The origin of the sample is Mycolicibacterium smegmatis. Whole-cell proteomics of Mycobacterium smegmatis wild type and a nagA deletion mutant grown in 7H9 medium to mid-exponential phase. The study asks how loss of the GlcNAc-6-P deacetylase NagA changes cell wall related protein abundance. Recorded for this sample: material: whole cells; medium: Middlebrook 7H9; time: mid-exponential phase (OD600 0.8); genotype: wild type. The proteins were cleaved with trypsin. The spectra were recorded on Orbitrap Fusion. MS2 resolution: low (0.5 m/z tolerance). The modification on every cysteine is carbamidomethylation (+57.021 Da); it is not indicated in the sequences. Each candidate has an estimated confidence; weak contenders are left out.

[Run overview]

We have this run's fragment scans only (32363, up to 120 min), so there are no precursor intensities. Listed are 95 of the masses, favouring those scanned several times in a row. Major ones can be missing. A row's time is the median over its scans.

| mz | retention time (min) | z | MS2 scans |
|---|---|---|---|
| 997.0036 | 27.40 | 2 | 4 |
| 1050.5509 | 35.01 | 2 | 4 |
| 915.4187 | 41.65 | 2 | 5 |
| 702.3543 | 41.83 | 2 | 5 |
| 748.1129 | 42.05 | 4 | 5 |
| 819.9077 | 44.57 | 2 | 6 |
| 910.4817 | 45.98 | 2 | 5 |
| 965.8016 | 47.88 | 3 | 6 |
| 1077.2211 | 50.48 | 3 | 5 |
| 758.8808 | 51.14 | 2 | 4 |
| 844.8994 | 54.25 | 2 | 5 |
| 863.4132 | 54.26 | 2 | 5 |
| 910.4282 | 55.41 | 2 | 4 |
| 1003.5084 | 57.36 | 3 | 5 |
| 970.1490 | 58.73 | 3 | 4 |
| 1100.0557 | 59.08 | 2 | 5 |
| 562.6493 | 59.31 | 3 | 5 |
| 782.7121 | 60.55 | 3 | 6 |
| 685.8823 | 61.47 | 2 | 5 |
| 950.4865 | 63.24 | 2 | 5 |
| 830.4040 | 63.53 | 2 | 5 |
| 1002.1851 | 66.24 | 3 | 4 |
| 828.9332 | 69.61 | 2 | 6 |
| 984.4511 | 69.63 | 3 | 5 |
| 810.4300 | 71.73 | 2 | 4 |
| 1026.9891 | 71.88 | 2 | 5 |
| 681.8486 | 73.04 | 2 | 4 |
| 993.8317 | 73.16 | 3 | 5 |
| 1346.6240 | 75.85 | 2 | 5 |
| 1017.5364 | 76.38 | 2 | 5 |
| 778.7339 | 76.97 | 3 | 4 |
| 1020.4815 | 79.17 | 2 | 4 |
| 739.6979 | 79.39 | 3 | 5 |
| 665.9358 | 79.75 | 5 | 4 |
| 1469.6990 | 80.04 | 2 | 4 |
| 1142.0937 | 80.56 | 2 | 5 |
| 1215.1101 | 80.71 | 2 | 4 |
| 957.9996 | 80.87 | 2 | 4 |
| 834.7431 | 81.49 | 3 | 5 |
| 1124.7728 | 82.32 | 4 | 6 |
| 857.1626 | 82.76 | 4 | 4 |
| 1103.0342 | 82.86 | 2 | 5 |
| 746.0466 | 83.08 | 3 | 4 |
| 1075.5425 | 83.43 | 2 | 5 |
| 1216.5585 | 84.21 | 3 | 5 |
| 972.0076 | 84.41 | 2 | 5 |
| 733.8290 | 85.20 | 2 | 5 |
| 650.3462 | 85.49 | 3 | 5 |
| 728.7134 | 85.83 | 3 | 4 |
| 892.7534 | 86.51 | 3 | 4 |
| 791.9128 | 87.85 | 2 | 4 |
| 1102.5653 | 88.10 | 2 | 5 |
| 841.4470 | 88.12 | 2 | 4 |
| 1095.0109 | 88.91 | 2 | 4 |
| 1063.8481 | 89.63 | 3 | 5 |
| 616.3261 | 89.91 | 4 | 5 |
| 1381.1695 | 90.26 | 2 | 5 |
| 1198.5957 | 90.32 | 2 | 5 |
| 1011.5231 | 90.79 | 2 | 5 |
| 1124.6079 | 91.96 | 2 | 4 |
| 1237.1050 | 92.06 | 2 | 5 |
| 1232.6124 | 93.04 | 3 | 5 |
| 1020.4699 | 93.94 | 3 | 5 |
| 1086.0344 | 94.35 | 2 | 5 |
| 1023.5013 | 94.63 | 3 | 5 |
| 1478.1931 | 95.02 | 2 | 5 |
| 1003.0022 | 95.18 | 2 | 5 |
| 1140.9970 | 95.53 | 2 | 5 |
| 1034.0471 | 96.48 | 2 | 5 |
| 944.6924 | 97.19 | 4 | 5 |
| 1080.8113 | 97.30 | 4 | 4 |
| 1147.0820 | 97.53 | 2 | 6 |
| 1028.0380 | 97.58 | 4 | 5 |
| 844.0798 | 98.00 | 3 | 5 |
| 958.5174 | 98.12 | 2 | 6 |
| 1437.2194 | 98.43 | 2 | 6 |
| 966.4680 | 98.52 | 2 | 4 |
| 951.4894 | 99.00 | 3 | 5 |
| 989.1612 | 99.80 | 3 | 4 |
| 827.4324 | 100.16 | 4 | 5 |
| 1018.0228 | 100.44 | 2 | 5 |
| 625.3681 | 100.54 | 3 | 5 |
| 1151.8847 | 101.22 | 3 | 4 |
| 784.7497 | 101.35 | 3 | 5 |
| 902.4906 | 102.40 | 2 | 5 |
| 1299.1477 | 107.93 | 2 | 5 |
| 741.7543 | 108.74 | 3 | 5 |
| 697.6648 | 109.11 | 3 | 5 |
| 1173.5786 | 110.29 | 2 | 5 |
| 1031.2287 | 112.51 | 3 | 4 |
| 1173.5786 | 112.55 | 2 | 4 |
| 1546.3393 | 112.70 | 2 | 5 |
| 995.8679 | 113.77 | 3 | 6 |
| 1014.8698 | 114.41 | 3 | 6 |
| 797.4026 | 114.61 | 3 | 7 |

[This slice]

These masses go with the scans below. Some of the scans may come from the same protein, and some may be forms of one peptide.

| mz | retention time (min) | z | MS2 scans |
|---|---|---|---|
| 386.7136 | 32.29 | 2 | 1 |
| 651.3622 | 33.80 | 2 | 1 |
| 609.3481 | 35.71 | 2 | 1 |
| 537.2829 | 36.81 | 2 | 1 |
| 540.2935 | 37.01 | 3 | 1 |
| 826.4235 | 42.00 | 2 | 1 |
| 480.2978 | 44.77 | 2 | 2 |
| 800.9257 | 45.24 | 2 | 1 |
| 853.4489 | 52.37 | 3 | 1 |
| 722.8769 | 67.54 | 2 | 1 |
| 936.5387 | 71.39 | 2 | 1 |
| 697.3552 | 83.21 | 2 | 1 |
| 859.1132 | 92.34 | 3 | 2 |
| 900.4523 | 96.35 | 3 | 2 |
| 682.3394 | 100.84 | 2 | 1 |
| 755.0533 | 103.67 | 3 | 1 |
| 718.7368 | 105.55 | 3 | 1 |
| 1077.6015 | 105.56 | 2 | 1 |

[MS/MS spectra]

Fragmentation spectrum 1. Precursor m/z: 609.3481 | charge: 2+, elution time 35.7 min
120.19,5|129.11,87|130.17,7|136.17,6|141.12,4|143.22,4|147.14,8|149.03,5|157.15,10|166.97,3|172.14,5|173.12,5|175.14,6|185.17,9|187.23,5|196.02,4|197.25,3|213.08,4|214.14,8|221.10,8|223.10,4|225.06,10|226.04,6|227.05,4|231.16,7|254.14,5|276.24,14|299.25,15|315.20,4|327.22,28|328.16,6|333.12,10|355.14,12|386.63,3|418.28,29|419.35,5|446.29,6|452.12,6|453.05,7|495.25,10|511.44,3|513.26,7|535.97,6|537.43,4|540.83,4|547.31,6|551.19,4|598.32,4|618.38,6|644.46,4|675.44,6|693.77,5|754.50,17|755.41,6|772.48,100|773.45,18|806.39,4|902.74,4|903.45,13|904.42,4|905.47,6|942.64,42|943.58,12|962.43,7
Plausible peptides:
1. FKGLPGAEGTLK - 99%
From: Small ribosomal subunit protein bS16 (rpsP, A0QV37)
Peak assignments:
129.11: y(1)-H2O
147.14: y(1)
276.24: b(2)
315.20: b(3)-H2O
333.12: b(3)
418.28: y(4)
419.35: y(4)+i
446.29: b(4)
547.31: y(5)
618.38: y(6)
675.44: y(7)
754.50: y(8)-H2O
772.48: y(8)
773.45: y(8)+i
942.64: y(10)
943.58: y(10)+i

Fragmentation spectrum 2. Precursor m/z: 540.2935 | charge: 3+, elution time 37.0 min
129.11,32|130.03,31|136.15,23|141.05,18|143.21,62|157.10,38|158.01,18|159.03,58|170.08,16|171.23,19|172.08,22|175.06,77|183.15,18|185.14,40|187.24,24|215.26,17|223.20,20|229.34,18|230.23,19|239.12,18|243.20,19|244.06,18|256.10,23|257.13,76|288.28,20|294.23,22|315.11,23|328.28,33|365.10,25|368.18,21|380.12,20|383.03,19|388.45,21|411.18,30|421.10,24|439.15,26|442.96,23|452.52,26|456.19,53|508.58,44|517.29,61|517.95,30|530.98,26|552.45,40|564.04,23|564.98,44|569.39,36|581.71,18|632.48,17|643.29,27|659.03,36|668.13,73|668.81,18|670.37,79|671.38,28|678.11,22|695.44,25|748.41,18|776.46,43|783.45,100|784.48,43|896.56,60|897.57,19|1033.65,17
Plausible peptides:
1. GGGIATEHLITLGHSR - 99%
From: Transcriptional regulator, LacI family protein (MSMEG_0491, A0QPR6)
Peak assignments:
157.10: y(1)-H2O
172.08: b(3)
175.06: y(1)
388.45: y(10)(3+)
439.15: b(6)-H2O or y(4)-NH3
456.19: y(4)
517.29: y(9)(2+)
569.39: y(5)
632.48: y(11)(2+)
668.13: y(12)(2+)
670.37: y(6)
671.38: y(6)+i
783.45: y(7)
784.48: y(7)+i
896.56: y(8)
897.57: y(8)+i
1033.65: y(9)

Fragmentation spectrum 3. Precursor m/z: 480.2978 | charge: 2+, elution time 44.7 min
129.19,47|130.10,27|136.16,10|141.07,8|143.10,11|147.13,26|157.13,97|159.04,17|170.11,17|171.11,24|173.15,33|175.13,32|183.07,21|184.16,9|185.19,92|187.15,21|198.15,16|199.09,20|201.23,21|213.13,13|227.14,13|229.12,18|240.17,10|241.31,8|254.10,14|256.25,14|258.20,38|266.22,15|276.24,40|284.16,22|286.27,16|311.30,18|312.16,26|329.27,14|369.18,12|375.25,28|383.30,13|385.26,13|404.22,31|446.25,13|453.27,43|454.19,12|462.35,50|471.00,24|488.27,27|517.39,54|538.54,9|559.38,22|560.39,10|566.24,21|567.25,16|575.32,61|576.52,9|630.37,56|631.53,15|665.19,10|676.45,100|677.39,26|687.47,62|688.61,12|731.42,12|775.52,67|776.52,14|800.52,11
Plausible peptides:
1. ALVTLSTVR - 99%
From: Acyl-[acyl-carrier-protein] dehydrogenase MbtN (MSMEG_4832, A0R1Q0)
Peak assignments:
157.13: a(2)
175.13: y(1)
185.19: b(2)
256.25: a(3) or y(2)-H2O
266.22: b(3)-H2O
284.16: b(3)
375.25: y(3)
385.26: b(4)
462.35: y(4)
575.32: y(5)
576.52: y(5)+i
676.45: y(6)
677.39: y(6)+i
775.52: y(7)
776.52: y(7)+i

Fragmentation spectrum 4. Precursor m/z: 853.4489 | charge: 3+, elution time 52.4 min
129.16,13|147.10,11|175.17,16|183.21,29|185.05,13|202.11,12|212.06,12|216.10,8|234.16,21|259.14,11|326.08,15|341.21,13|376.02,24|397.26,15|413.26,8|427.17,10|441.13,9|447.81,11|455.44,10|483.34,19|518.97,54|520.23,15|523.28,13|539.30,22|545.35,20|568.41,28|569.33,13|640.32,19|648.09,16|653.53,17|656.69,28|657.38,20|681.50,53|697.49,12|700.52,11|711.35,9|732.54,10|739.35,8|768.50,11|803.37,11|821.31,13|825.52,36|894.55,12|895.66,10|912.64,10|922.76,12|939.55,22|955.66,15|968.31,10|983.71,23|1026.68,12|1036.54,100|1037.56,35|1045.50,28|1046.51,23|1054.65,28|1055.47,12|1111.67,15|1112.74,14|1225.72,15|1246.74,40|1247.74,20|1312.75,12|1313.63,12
Plausible peptides:
1. RAGGILISGSAAGNSPIPNNATYAASK - 99%
From: NADP-dependent 3-hydroxy acid dehydrogenase YdfG (MSMEI_4605, I7GCS8)
Peak assignments:
129.16: a(1) or y(1)-H2O
147.10: y(1)
234.16: y(2)
341.21: b(7)(2+)
413.26: b(9)(2+) or y(8)(2+)
455.44: b(5)
518.97: y(10)(2+)
539.30: y(5)
568.41: b(6)
569.33: b(6)+i
640.32: y(6)
648.09: b(15)-H2O(2+)
653.53: a(7)
681.50: b(7)
711.35: y(7)
768.50: b(8)
825.52: b(9) or y(8)
894.55: b(10)-H2O
912.64: b(10)
939.55: y(9)
955.66: a(11)
983.71: b(11)
1026.68: a(12)
1036.54: y(10)
1037.56: y(10)+i
1054.65: b(12)
1055.47: b(12)+i
1111.67: b(13)
1112.74: b(13)+i
1225.72: b(14)
1246.74: y(12)
1247.74: y(12)+i
1312.75: b(15)
1313.63: b(15)+i

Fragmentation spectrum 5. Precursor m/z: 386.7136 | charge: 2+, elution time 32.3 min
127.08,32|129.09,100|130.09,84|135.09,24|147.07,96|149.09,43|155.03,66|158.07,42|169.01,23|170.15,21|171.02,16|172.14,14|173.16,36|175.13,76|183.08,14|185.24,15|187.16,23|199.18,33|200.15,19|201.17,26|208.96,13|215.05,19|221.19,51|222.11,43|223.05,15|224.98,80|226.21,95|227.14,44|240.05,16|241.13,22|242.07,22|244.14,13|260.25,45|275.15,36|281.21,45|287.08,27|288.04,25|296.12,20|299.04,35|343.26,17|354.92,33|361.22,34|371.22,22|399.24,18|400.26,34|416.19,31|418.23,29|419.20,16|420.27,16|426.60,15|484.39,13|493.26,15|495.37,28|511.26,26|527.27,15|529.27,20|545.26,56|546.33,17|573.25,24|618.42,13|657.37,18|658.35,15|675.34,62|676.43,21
Relative to scan 1, the neutral mass is about 445.27 Da lighter. The peaks in common include scan 1's y(1), y(4), y(6) and y(7).
Plausible peptides:
1. PGAEGTLK - 99%
From: Small ribosomal subunit protein bS16 (rpsP, A0QV37)
Peak assignments:
127.08: a(2)
129.09: y(1)-H2O
147.07: y(1)
155.03: b(2)
226.21: b(3)
260.25: y(2)
361.22: y(3)
418.23: y(4)
529.27: y(5)-H2O
618.42: y(6)
657.37: y(7)-H2O
675.34: y(7)
676.43: y(7)+i

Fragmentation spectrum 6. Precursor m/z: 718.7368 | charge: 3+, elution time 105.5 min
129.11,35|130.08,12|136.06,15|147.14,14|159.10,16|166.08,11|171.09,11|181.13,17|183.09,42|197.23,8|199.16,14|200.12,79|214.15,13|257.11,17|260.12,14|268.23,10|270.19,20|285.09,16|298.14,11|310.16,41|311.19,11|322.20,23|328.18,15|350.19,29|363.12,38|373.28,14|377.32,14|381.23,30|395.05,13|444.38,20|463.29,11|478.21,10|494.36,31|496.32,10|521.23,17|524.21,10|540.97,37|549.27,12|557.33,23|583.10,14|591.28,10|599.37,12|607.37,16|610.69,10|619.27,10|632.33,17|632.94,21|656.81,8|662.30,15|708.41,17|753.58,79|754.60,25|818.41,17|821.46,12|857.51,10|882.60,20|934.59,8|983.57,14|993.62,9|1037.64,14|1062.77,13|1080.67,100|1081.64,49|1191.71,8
Plausible peptides:
1. AQYWLGVGAQPTEPVLALLK - 99%
From: Small ribosomal subunit protein bS16 (rpsP, A0QV37)
Peak assignments:
129.11: y(1)-H2O
136.06: Y immonium
147.14: y(1)
159.10: W immonium
183.09: b(2)-NH3
200.12: b(2)
260.12: y(2)
363.12: b(3)
373.28: y(3)
377.32: y(7)(2+)
444.38: y(4)
521.23: a(4)
540.97: y(10)(2+)
549.27: b(4)
557.33: y(5)
662.30: b(5)
753.58: y(7)
754.60: y(7)+i
818.41: b(7)
857.51: b(8)-H2O
882.60: y(8)
983.57: y(9)
1080.67: y(10)
1081.64: y(10)+i
1191.71: y(11)-NH3

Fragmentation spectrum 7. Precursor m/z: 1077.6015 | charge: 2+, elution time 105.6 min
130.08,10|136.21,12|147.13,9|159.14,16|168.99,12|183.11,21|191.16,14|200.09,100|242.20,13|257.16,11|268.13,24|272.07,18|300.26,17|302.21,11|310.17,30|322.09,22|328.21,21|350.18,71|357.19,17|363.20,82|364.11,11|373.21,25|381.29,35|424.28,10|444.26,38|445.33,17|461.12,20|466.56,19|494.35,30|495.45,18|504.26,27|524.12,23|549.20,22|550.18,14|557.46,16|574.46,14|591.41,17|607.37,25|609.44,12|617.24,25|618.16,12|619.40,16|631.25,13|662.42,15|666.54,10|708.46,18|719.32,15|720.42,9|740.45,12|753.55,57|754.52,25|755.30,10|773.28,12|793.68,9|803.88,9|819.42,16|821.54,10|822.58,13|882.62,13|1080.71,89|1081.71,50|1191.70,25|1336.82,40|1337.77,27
Same neutral mass as scan 6, at another charge and at about the same time. The peaks in common include scan 6's b(5), y(1), y(3), y(4), y(5), y(7), y(8) and y(10).
Plausible peptides:
1. AQYWLGVGAQPTEPVLALLK - 99%
From: Small ribosomal subunit protein bS16 (rpsP, A0QV37)
Peak assignments:
130.08: y(1)-NH3
136.21: Y immonium
147.13: y(1)
159.14: W immonium
183.11: b(2)-NH3
200.09: b(2)
242.20: y(2)-H2O
363.20: b(3)
364.11: b(3)+i
373.21: y(3)
444.26: y(4)
549.20: b(4)
557.46: y(5)
662.42: b(5)
719.32: b(6)
720.42: b(6)+i
753.55: y(7)
754.52: y(7)+i
882.62: y(8)
1080.71: y(10)
1081.71: y(10)+i
1191.70: y(11)-NH3
1336.82: y(13)
1337.77: y(13)+i

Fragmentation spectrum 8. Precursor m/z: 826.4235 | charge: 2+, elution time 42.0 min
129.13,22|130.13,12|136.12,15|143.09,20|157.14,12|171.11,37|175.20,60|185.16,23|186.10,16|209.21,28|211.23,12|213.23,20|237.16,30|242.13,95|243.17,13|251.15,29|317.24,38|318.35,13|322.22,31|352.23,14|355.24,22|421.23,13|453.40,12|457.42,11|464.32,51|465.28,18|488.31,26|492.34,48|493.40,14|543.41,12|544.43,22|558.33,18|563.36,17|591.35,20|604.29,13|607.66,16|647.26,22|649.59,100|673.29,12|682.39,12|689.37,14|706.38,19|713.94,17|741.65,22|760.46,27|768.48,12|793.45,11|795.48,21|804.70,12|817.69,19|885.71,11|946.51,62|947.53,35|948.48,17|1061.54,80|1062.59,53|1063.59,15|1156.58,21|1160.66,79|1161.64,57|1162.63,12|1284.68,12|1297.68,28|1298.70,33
Plausible peptides:
1. AVALHVDGELSGADAAR - 99%
From: Acyl-[acyl-carrier-protein] dehydrogenase MbtN (MSMEG_4832, A0R1Q0)
Peak assignments:
143.09: a(2)
157.14: y(1)-H2O
171.11: b(2)
175.20: y(1)
242.13: b(3)
317.24: y(3)
355.24: b(4)
464.32: a(5)
492.34: b(5)
493.40: b(5)+i
563.36: a(6)
591.35: b(6)
647.26: y(7)
649.59: y(13)(2+)
706.38: b(7)
741.65: y(15)(2+)
760.46: y(8)
817.69: precursor-H2O(2+)
946.51: y(10)
947.53: y(10)+i
1061.54: y(11)
1062.59: y(11)+i
1160.66: y(12)
1161.64: y(12)+i
1297.68: y(13)

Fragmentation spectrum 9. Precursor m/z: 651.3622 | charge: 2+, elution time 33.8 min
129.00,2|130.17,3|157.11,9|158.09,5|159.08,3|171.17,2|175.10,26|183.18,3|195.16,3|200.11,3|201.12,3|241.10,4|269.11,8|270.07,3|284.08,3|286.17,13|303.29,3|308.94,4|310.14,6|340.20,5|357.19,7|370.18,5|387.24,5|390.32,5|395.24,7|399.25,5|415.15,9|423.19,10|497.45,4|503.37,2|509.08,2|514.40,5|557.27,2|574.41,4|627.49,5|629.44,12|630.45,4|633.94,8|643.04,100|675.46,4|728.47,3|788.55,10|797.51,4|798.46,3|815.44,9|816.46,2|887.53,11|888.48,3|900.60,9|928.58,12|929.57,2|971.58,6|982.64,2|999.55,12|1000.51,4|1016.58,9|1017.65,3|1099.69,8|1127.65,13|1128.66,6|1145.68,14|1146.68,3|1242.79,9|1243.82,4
Plausible peptides:
1. REEVLTSLAQR - 99%
From: NADP-dependent 3-hydroxy acid dehydrogenase YdfG (MSMEI_4605, I7GCS8)
Peak assignments:
157.11: y(1)-H2O
175.10: y(1)
269.11: b(2)-NH3
286.17: b(2)
303.29: y(2)
357.19: y(3)-NH3
387.24: a(3)
415.15: b(3)
514.40: b(4)
557.27: y(5)-NH3
574.41: y(5)
627.49: b(5)
675.46: y(6)
728.47: b(6)
788.55: y(7)
797.51: b(7)-H2O
815.44: b(7)
816.46: b(7)+i
887.53: y(8)
888.48: y(8)+i
900.60: a(8)
928.58: b(8)
929.57: b(8)+i
971.58: a(9)
982.64: b(9)-NH3
999.55: b(9)
1000.51: b(9)+i
1016.58: y(9)
1017.65: y(9)+i
1099.69: a(10)
1127.65: b(10)
1145.68: y(10)
1146.68: y(10)+i

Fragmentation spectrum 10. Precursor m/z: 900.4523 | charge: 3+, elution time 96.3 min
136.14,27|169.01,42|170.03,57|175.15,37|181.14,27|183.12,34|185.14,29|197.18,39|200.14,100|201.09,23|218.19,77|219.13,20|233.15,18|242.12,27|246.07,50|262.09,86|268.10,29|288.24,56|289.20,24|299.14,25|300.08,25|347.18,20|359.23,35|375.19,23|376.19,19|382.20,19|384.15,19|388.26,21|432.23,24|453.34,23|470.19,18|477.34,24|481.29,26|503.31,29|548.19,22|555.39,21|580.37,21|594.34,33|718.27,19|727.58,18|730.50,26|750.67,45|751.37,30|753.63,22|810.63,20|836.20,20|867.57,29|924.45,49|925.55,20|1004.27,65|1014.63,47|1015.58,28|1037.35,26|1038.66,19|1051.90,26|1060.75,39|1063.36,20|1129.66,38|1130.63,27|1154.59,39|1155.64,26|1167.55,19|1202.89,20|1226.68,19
Plausible peptides:
1. VPVANVLGEEGEAFSYLGHNLAQER - 99%
From: Acyl-[acyl-carrier-protein] dehydrogenase MbtN (MSMEG_4832, A0R1Q0)
Peak assignments:
136.14: Y immonium
175.15: y(1)
197.18: b(2)
432.23: y(3)
453.34: a(5)
481.29: b(5)
503.31: y(4)
580.37: b(6)
718.27: y(12)(2+)
730.50: y(6)
750.67: b(15)(2+)
753.63: y(13)(2+)
867.57: y(7)
924.45: y(8)
925.55: y(8)+i
1004.27: y(18)(2+)
1060.75: y(19)(2+)
1167.55: y(21)(2+)
1202.89: y(22)(2+)

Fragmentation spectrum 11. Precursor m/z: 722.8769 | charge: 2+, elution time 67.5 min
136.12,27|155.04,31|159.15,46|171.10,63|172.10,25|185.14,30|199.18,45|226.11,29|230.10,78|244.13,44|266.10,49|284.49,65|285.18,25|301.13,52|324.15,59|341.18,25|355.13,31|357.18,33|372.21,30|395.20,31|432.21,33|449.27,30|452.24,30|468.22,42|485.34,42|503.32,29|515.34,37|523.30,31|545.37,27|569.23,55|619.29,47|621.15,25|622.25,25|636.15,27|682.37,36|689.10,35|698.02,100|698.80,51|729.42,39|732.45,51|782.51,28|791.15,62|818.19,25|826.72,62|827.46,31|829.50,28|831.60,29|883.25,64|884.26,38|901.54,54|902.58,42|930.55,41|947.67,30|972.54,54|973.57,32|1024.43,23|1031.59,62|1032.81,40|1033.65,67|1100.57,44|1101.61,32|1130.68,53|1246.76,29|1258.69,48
Plausible peptides:
1. VVDDNAVIGIMNGK - 99%
From: DUF4334 domain-containing protein (MSMEG_6352, A0R5X9)
Peak assignments:
171.10: a(2)
199.18: b(2)
449.27: y(4)
452.24: y(9)(2+)
545.37: y(5)-NH3
619.29: y(6)
732.45: y(7)
831.60: y(8)
902.58: y(9)
1246.76: y(12)

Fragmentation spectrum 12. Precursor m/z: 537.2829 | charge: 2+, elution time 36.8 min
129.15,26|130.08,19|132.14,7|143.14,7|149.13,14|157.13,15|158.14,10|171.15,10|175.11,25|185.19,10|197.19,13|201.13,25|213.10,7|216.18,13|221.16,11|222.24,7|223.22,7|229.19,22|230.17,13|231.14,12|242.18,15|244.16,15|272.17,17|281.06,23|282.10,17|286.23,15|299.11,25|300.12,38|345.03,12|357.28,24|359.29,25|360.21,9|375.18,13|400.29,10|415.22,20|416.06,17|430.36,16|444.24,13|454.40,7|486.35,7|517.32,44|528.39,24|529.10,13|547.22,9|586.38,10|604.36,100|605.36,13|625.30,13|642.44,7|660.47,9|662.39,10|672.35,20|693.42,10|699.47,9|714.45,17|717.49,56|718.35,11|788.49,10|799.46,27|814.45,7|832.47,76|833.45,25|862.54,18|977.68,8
Plausible peptides:
1. GALDLSSGTPR - 99%
From: DUF4334 domain-containing protein (MSMEG_6352, A0R5X9)
Peak assignments:
129.15: b(2)
157.13: y(1)-H2O
175.11: y(1)
242.18: b(3)
272.17: y(2)
357.28: b(4)
359.29: y(7)(2+)
430.36: y(4)
517.32: y(5)
528.39: precursor-H2O(2+)
586.38: y(6)-H2O
604.36: y(6)
605.36: y(6)+i
699.47: y(7)-H2O
717.49: y(7)
718.35: y(7)+i
814.45: y(8)-H2O
832.47: y(8)
833.45: y(8)+i

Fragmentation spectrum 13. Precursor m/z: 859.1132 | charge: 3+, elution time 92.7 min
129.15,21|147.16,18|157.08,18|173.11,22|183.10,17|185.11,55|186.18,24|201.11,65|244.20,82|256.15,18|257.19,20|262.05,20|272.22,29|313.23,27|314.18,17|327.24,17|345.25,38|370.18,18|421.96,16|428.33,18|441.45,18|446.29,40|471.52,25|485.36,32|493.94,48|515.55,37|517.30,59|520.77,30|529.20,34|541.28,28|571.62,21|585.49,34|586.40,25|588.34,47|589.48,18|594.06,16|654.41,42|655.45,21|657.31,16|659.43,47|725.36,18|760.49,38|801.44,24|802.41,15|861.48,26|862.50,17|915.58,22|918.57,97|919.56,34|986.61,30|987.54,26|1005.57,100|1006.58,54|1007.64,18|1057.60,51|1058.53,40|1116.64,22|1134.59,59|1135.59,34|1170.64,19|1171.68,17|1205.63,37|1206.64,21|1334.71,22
Plausible peptides:
1. PSKLDLFNAALAEAESGTTAAATTPK - 99%
From: Small ribosomal subunit protein bS16 (rpsP, A0QV37)
Peak assignments:
129.15: y(1)-H2O
147.16: y(1)
157.08: a(2) or b(3)(2+)
173.11: y(3)(2+)
185.11: b(2)
244.20: y(2)
313.23: b(3)
327.24: y(3)-H2O
345.25: y(3)
428.33: y(4)-H2O
446.29: y(4)
493.94: b(9)(2+)
517.30: y(5)
541.28: b(5)
588.34: y(6)
589.48: y(6)+i
654.41: b(6)
655.45: b(6)+i
659.43: y(7)
760.49: y(8)
801.44: b(7)
802.41: b(7)+i
861.48: y(9)
862.50: y(9)+i
915.58: b(8)
918.57: y(10)
919.56: y(10)+i
986.61: b(9)
1005.57: y(11)
1006.58: y(11)+i
1057.60: b(10)
1058.53: b(10)+i
1134.59: y(12)
1135.59: y(12)+i
1170.64: b(11)
1171.68: b(11)+i
1205.63: y(13)
1206.64: y(13)+i
1334.71: y(14)

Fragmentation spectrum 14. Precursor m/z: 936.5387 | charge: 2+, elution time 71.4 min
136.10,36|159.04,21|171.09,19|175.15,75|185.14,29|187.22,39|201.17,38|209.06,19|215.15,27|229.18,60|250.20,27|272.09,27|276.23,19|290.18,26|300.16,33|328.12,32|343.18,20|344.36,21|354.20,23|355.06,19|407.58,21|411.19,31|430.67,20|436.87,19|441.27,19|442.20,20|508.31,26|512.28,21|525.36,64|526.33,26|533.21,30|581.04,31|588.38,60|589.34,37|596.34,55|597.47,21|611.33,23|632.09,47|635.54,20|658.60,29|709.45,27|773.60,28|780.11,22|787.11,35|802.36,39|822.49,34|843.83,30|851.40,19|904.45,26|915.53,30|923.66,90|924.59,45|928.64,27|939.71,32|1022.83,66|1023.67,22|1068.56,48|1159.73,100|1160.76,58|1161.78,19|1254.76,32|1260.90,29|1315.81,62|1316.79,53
Plausible peptides:
1. GELTGVGVHVTLLAPGPVR - 99%
From: NADP-dependent 3-hydroxy acid dehydrogenase YdfG (MSMEI_4605, I7GCS8)
Peak assignments:
159.04: a(2)
175.15: y(1)
187.22: b(2)
272.09: a(3)
300.16: b(3)
354.20: y(3)-NH3
441.27: b(5)-NH3
508.31: y(5)-NH3
525.36: y(5)
526.33: y(5)+i
596.34: y(6)
597.47: y(6)+i
658.60: y(13)(2+)
709.45: y(7)
787.11: y(16)(2+)
822.49: y(8)
843.83: y(17)(2+)
923.66: y(9)
924.59: y(9)+i
1022.83: y(10)
1023.67: y(10)+i
1159.73: y(11)
1160.76: y(11)+i
1315.81: y(13)
1316.79: y(13)+i

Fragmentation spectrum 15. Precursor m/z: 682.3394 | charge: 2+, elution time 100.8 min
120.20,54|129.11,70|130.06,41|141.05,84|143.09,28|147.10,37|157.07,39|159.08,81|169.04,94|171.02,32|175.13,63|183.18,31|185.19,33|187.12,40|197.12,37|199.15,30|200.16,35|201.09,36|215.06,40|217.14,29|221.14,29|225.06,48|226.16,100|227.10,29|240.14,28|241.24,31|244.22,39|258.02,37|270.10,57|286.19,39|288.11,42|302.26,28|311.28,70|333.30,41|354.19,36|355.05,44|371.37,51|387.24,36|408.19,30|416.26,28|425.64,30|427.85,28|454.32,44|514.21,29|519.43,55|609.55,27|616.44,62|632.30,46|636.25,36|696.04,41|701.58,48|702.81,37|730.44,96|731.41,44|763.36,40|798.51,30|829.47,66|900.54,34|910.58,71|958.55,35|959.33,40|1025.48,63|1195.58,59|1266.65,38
Plausible peptides:
1. PAGIDFMLGEWK - 99%
From: DUF4334 domain-containing protein (MSMEG_6352, A0R5X9)
Peak assignments:
120.20: F immonium
129.11: y(1)-H2O
141.05: a(2)
147.10: y(1)
159.08: W immonium
169.04: b(2)
226.16: b(3)
333.30: y(2)
454.32: b(5)
519.43: y(4)
632.30: y(5)
763.36: y(6)
910.58: y(7)
1025.48: y(8)
1195.58: y(10)
1266.65: y(11)

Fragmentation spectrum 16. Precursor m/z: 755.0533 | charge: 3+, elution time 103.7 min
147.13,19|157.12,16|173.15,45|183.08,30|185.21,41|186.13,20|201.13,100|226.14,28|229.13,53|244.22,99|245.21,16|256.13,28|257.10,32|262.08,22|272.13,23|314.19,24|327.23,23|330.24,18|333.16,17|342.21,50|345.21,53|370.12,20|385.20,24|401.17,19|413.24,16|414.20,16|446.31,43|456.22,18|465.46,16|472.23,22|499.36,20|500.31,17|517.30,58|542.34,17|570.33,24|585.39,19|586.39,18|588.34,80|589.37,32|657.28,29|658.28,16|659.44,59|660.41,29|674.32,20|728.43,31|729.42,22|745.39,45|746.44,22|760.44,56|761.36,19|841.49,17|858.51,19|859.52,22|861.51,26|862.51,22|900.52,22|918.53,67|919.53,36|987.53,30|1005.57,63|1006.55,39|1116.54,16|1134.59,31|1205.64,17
Compared with scan 13, this peptide measures about 312.18 Da lighter. The peaks in common include that scan's y(6), y(7), y(8), y(9), y(10), y(11), y(12) and y(13). Moved by the same mass: that scan's b(5) to 229.13 (b(2) here), b(6) to 342.21 (b(3) here), b(9) to 674.32 (b(6) here), b(10) to 745.39 (b(7) here), b(11) to 858.51 (b(8) here).
Plausible peptides:
1. LDLFNAALAEAESGTTAAATTPK - 99%
From: Small ribosomal subunit protein bS16 (rpsP, A0QV37)
Peak assignments:
147.13: y(1)
173.15: y(3)(2+)
201.13: a(2)
226.14: y(2)-H2O
229.13: b(2)
244.22: y(2)
314.19: a(3)
327.23: y(3)-H2O
330.24: y(7)(2+)
342.21: b(3)
345.21: y(3)
446.31: y(4)
465.46: b(9)(2+)
499.36: y(5)-H2O
517.30: y(5)
570.33: y(6)-H2O
585.39: b(5)-H2O
588.34: y(6)
589.37: y(6)+i
657.28: b(6)-NH3
658.28: b(6)-NH3+i
659.44: y(7)
660.41: y(7)+i
674.32: b(6)
728.43: b(7)-NH3
745.39: b(7)
746.44: b(7)+i
760.44: y(8)
761.36: y(8)+i
841.49: b(8)-NH3
858.51: b(8)
861.51: y(9)
900.52: y(10)-H2O or b(19)-H2O(2+)
918.53: y(10)
919.53: y(10)+i
987.53: y(11)-H2O
1005.57: y(11)
1006.55: y(11)+i
1116.54: y(12)-H2O
1134.59: y(12)
1205.64: y(13)

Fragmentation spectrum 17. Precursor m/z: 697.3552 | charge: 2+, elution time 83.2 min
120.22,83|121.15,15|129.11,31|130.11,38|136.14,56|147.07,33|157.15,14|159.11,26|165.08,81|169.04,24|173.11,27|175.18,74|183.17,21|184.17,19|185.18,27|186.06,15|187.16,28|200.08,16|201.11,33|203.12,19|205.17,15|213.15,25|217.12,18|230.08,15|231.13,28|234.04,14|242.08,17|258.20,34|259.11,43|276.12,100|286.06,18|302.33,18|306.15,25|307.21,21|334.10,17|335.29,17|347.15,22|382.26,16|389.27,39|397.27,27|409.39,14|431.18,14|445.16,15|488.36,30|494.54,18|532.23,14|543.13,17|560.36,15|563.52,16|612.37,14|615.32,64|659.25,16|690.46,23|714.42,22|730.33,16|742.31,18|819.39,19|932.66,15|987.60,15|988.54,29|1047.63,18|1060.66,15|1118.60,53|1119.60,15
Plausible peptides:
1. FQADLEAMVLEK - 99%
From: N5-carboxyaminoimidazole ribonucleotide mutase (purE, I7G6I4)
Peak assignments:
129.11: y(1)-H2O
130.11: y(1)-NH3
147.07: y(1)
258.20: b(2)-H2O or y(2)-H2O
259.11: b(2)-NH3 or y(2)-NH3
276.12: b(2) or y(2)
347.15: b(3)
389.27: y(3)
445.16: b(4)-NH3
488.36: y(4)
690.46: y(6)
819.39: y(7)
932.66: y(8)
988.54: b(9)-NH3
1047.63: y(9)
1118.60: y(10)
1119.60: y(10)+i

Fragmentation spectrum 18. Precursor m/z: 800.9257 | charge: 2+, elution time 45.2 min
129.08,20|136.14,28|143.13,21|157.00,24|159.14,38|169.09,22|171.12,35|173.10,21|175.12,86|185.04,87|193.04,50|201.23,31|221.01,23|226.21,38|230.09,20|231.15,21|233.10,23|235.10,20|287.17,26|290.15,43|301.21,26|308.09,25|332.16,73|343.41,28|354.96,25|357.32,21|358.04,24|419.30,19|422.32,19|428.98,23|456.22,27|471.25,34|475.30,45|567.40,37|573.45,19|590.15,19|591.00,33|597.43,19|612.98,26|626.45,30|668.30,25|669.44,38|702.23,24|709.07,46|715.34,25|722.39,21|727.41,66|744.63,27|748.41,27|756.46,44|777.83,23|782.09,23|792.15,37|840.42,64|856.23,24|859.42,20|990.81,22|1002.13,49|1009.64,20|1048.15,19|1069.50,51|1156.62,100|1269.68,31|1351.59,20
Plausible peptides:
1. IAFISGTAIHDTAQR - 99%
From: Transcriptional regulator, LacI family protein (MSMEG_0491, A0QPR6)
Peak assignments:
157.00: a(2) or y(1)-H2O
175.12: y(1)
185.04: b(2)
332.16: b(3)
456.22: y(8)(2+)
475.30: y(4)
590.15: y(5)
626.45: y(12)-H2O(2+)
709.07: y(13)(2+)
727.41: y(6)
744.63: y(14)(2+)
792.15: precursor-H2O(2+)
840.42: y(7)
1069.50: y(10)
1156.62: y(11)
1269.68: y(12)

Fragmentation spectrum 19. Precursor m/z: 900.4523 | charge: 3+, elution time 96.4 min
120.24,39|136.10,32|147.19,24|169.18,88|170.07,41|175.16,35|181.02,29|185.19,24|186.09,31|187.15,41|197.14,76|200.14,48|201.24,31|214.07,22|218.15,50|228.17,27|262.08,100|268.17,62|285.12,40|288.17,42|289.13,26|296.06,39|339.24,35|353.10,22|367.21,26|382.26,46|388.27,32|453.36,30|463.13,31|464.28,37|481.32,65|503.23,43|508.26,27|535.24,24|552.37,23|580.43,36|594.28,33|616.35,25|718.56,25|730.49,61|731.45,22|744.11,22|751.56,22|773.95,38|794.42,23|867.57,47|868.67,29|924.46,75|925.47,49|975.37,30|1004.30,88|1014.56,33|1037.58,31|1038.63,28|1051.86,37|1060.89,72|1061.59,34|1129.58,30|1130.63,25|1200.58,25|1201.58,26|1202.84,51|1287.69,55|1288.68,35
The same precursor as scan 10 and at about the same time. The peaks in common include scan 10's b(6), y(1), y(4), y(6), y(8), y(18)(2+), y(19)(2+) and y(22)(2+).
Plausible peptides:
1. VPVANVLGEEGEAFSYLGHNLAQER - 99%
From: Acyl-[acyl-carrier-protein] dehydrogenase MbtN (MSMEG_4832, A0R1Q0)
Peak assignments:
120.24: F immonium
136.10: Y immonium
169.18: a(2)
175.16: y(1)
197.14: b(2)
268.17: a(3)
367.21: b(4)
464.28: b(5)-NH3
481.32: b(5)
503.23: y(4)
552.37: a(6)
580.43: b(6)
616.35: y(5)
730.49: y(6)
731.45: y(6)+i
867.57: y(7) or y(24)(3+)
924.46: y(8)
925.47: y(8)+i
975.37: y(17)(2+)
1004.30: y(18)(2+)
1037.58: y(9)
1060.89: y(19)(2+)
1200.58: y(10)
1202.84: y(22)(2+)
1287.69: y(11)
1288.68: y(11)+i

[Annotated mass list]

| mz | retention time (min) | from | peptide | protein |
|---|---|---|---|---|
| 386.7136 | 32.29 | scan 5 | PGAEGTLK | rpsP |
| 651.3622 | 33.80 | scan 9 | REEVLTSLAQR | NADP-dependent 3-hydroxy acid dehydrogenase YdfG (I7GCS8) |
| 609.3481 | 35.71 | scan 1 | FKGLPGAEGTLK | rpsP |
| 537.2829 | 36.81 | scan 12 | GALDLSSGTPR | DUF4334 domain-containing protein (A0R5X9) |
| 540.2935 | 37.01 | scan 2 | GGGIATEHLITLGHSR | Transcriptional regulator, LacI family protein (A0QPR6) |
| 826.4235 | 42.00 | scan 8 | AVALHVDGELSGADAAR | Acyl-[acyl-carrier-protein] dehydrogenase MbtN (A0R1Q0) |
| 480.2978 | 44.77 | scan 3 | ALVTLSTVR | Acyl-[acyl-carrier-protein] dehydrogenase MbtN (A0R1Q0) |
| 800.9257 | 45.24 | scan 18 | IAFISGTAIHDTAQR | Transcriptional regulator, LacI family protein (A0QPR6) |
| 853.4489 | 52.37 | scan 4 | RAGGILISGSAAGNSPIPNNATYAASK | NADP-dependent 3-hydroxy acid dehydrogenase YdfG (I7GCS8) |
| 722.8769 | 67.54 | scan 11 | VVDDNAVIGIMNGK | DUF4334 domain-containing protein (A0R5X9) |
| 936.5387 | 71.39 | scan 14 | GELTGVGVHVTLLAPGPVR | NADP-dependent 3-hydroxy acid dehydrogenase YdfG (I7GCS8) |
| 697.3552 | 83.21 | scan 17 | FQADLEAMVLEK | purE |
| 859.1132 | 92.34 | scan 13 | PSKLDLFNAALAEAESGTTAAATTPK | rpsP |
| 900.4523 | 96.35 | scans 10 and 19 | VPVANVLGEEGEAFSYLGHNLAQER | Acyl-[acyl-carrier-protein] dehydrogenase MbtN (A0R1Q0) |
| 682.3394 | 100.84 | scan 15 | PAGIDFMLGEWK | DUF4334 domain-containing protein (A0R5X9) |
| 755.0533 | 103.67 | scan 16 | LDLFNAALAEAESGTTAAATTPK | rpsP |
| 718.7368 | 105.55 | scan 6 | AQYWLGVGAQPTEPVLALLK | rpsP |
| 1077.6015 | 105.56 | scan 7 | AQYWLGVGAQPTEPVLALLK | rpsP |

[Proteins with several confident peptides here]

- Scans 1, 5, 6, 7, 13 and 16: 5 peptides of Small ribosomal subunit protein bS16 (rpsP, A0QV37). These scans cover residues 56-75, 83-94 and 100-125 of its 156 residues.
- Scans 2 and 18: 2 peptides of Transcriptional regulator, LacI family protein (MSMEG_0491, A0QPR6). These scans cover residues 164-194 of its 342 residues.
- Scans 3, 8, 10 and 19: 3 peptides of Acyl-[acyl-carrier-protein] dehydrogenase MbtN (MSMEG_4832, A0R1Q0). These scans cover residues 81-89, 222-246 and 305-321 of its 382 residues.
- Scans 4, 9 and 14: 3 peptides of NADP-dependent 3-hydroxy acid dehydrogenase YdfG (MSMEI_4605, I7GCS8). These scans cover residues 42-52, 135-161 and 173-191 of its 268 residues.
- Scans 11, 12 and 15: 3 peptides of DUF4334 domain-containing protein (MSMEG_6352, A0R5X9). These scans cover residues 32-43 and 124-148 of its 157 residues.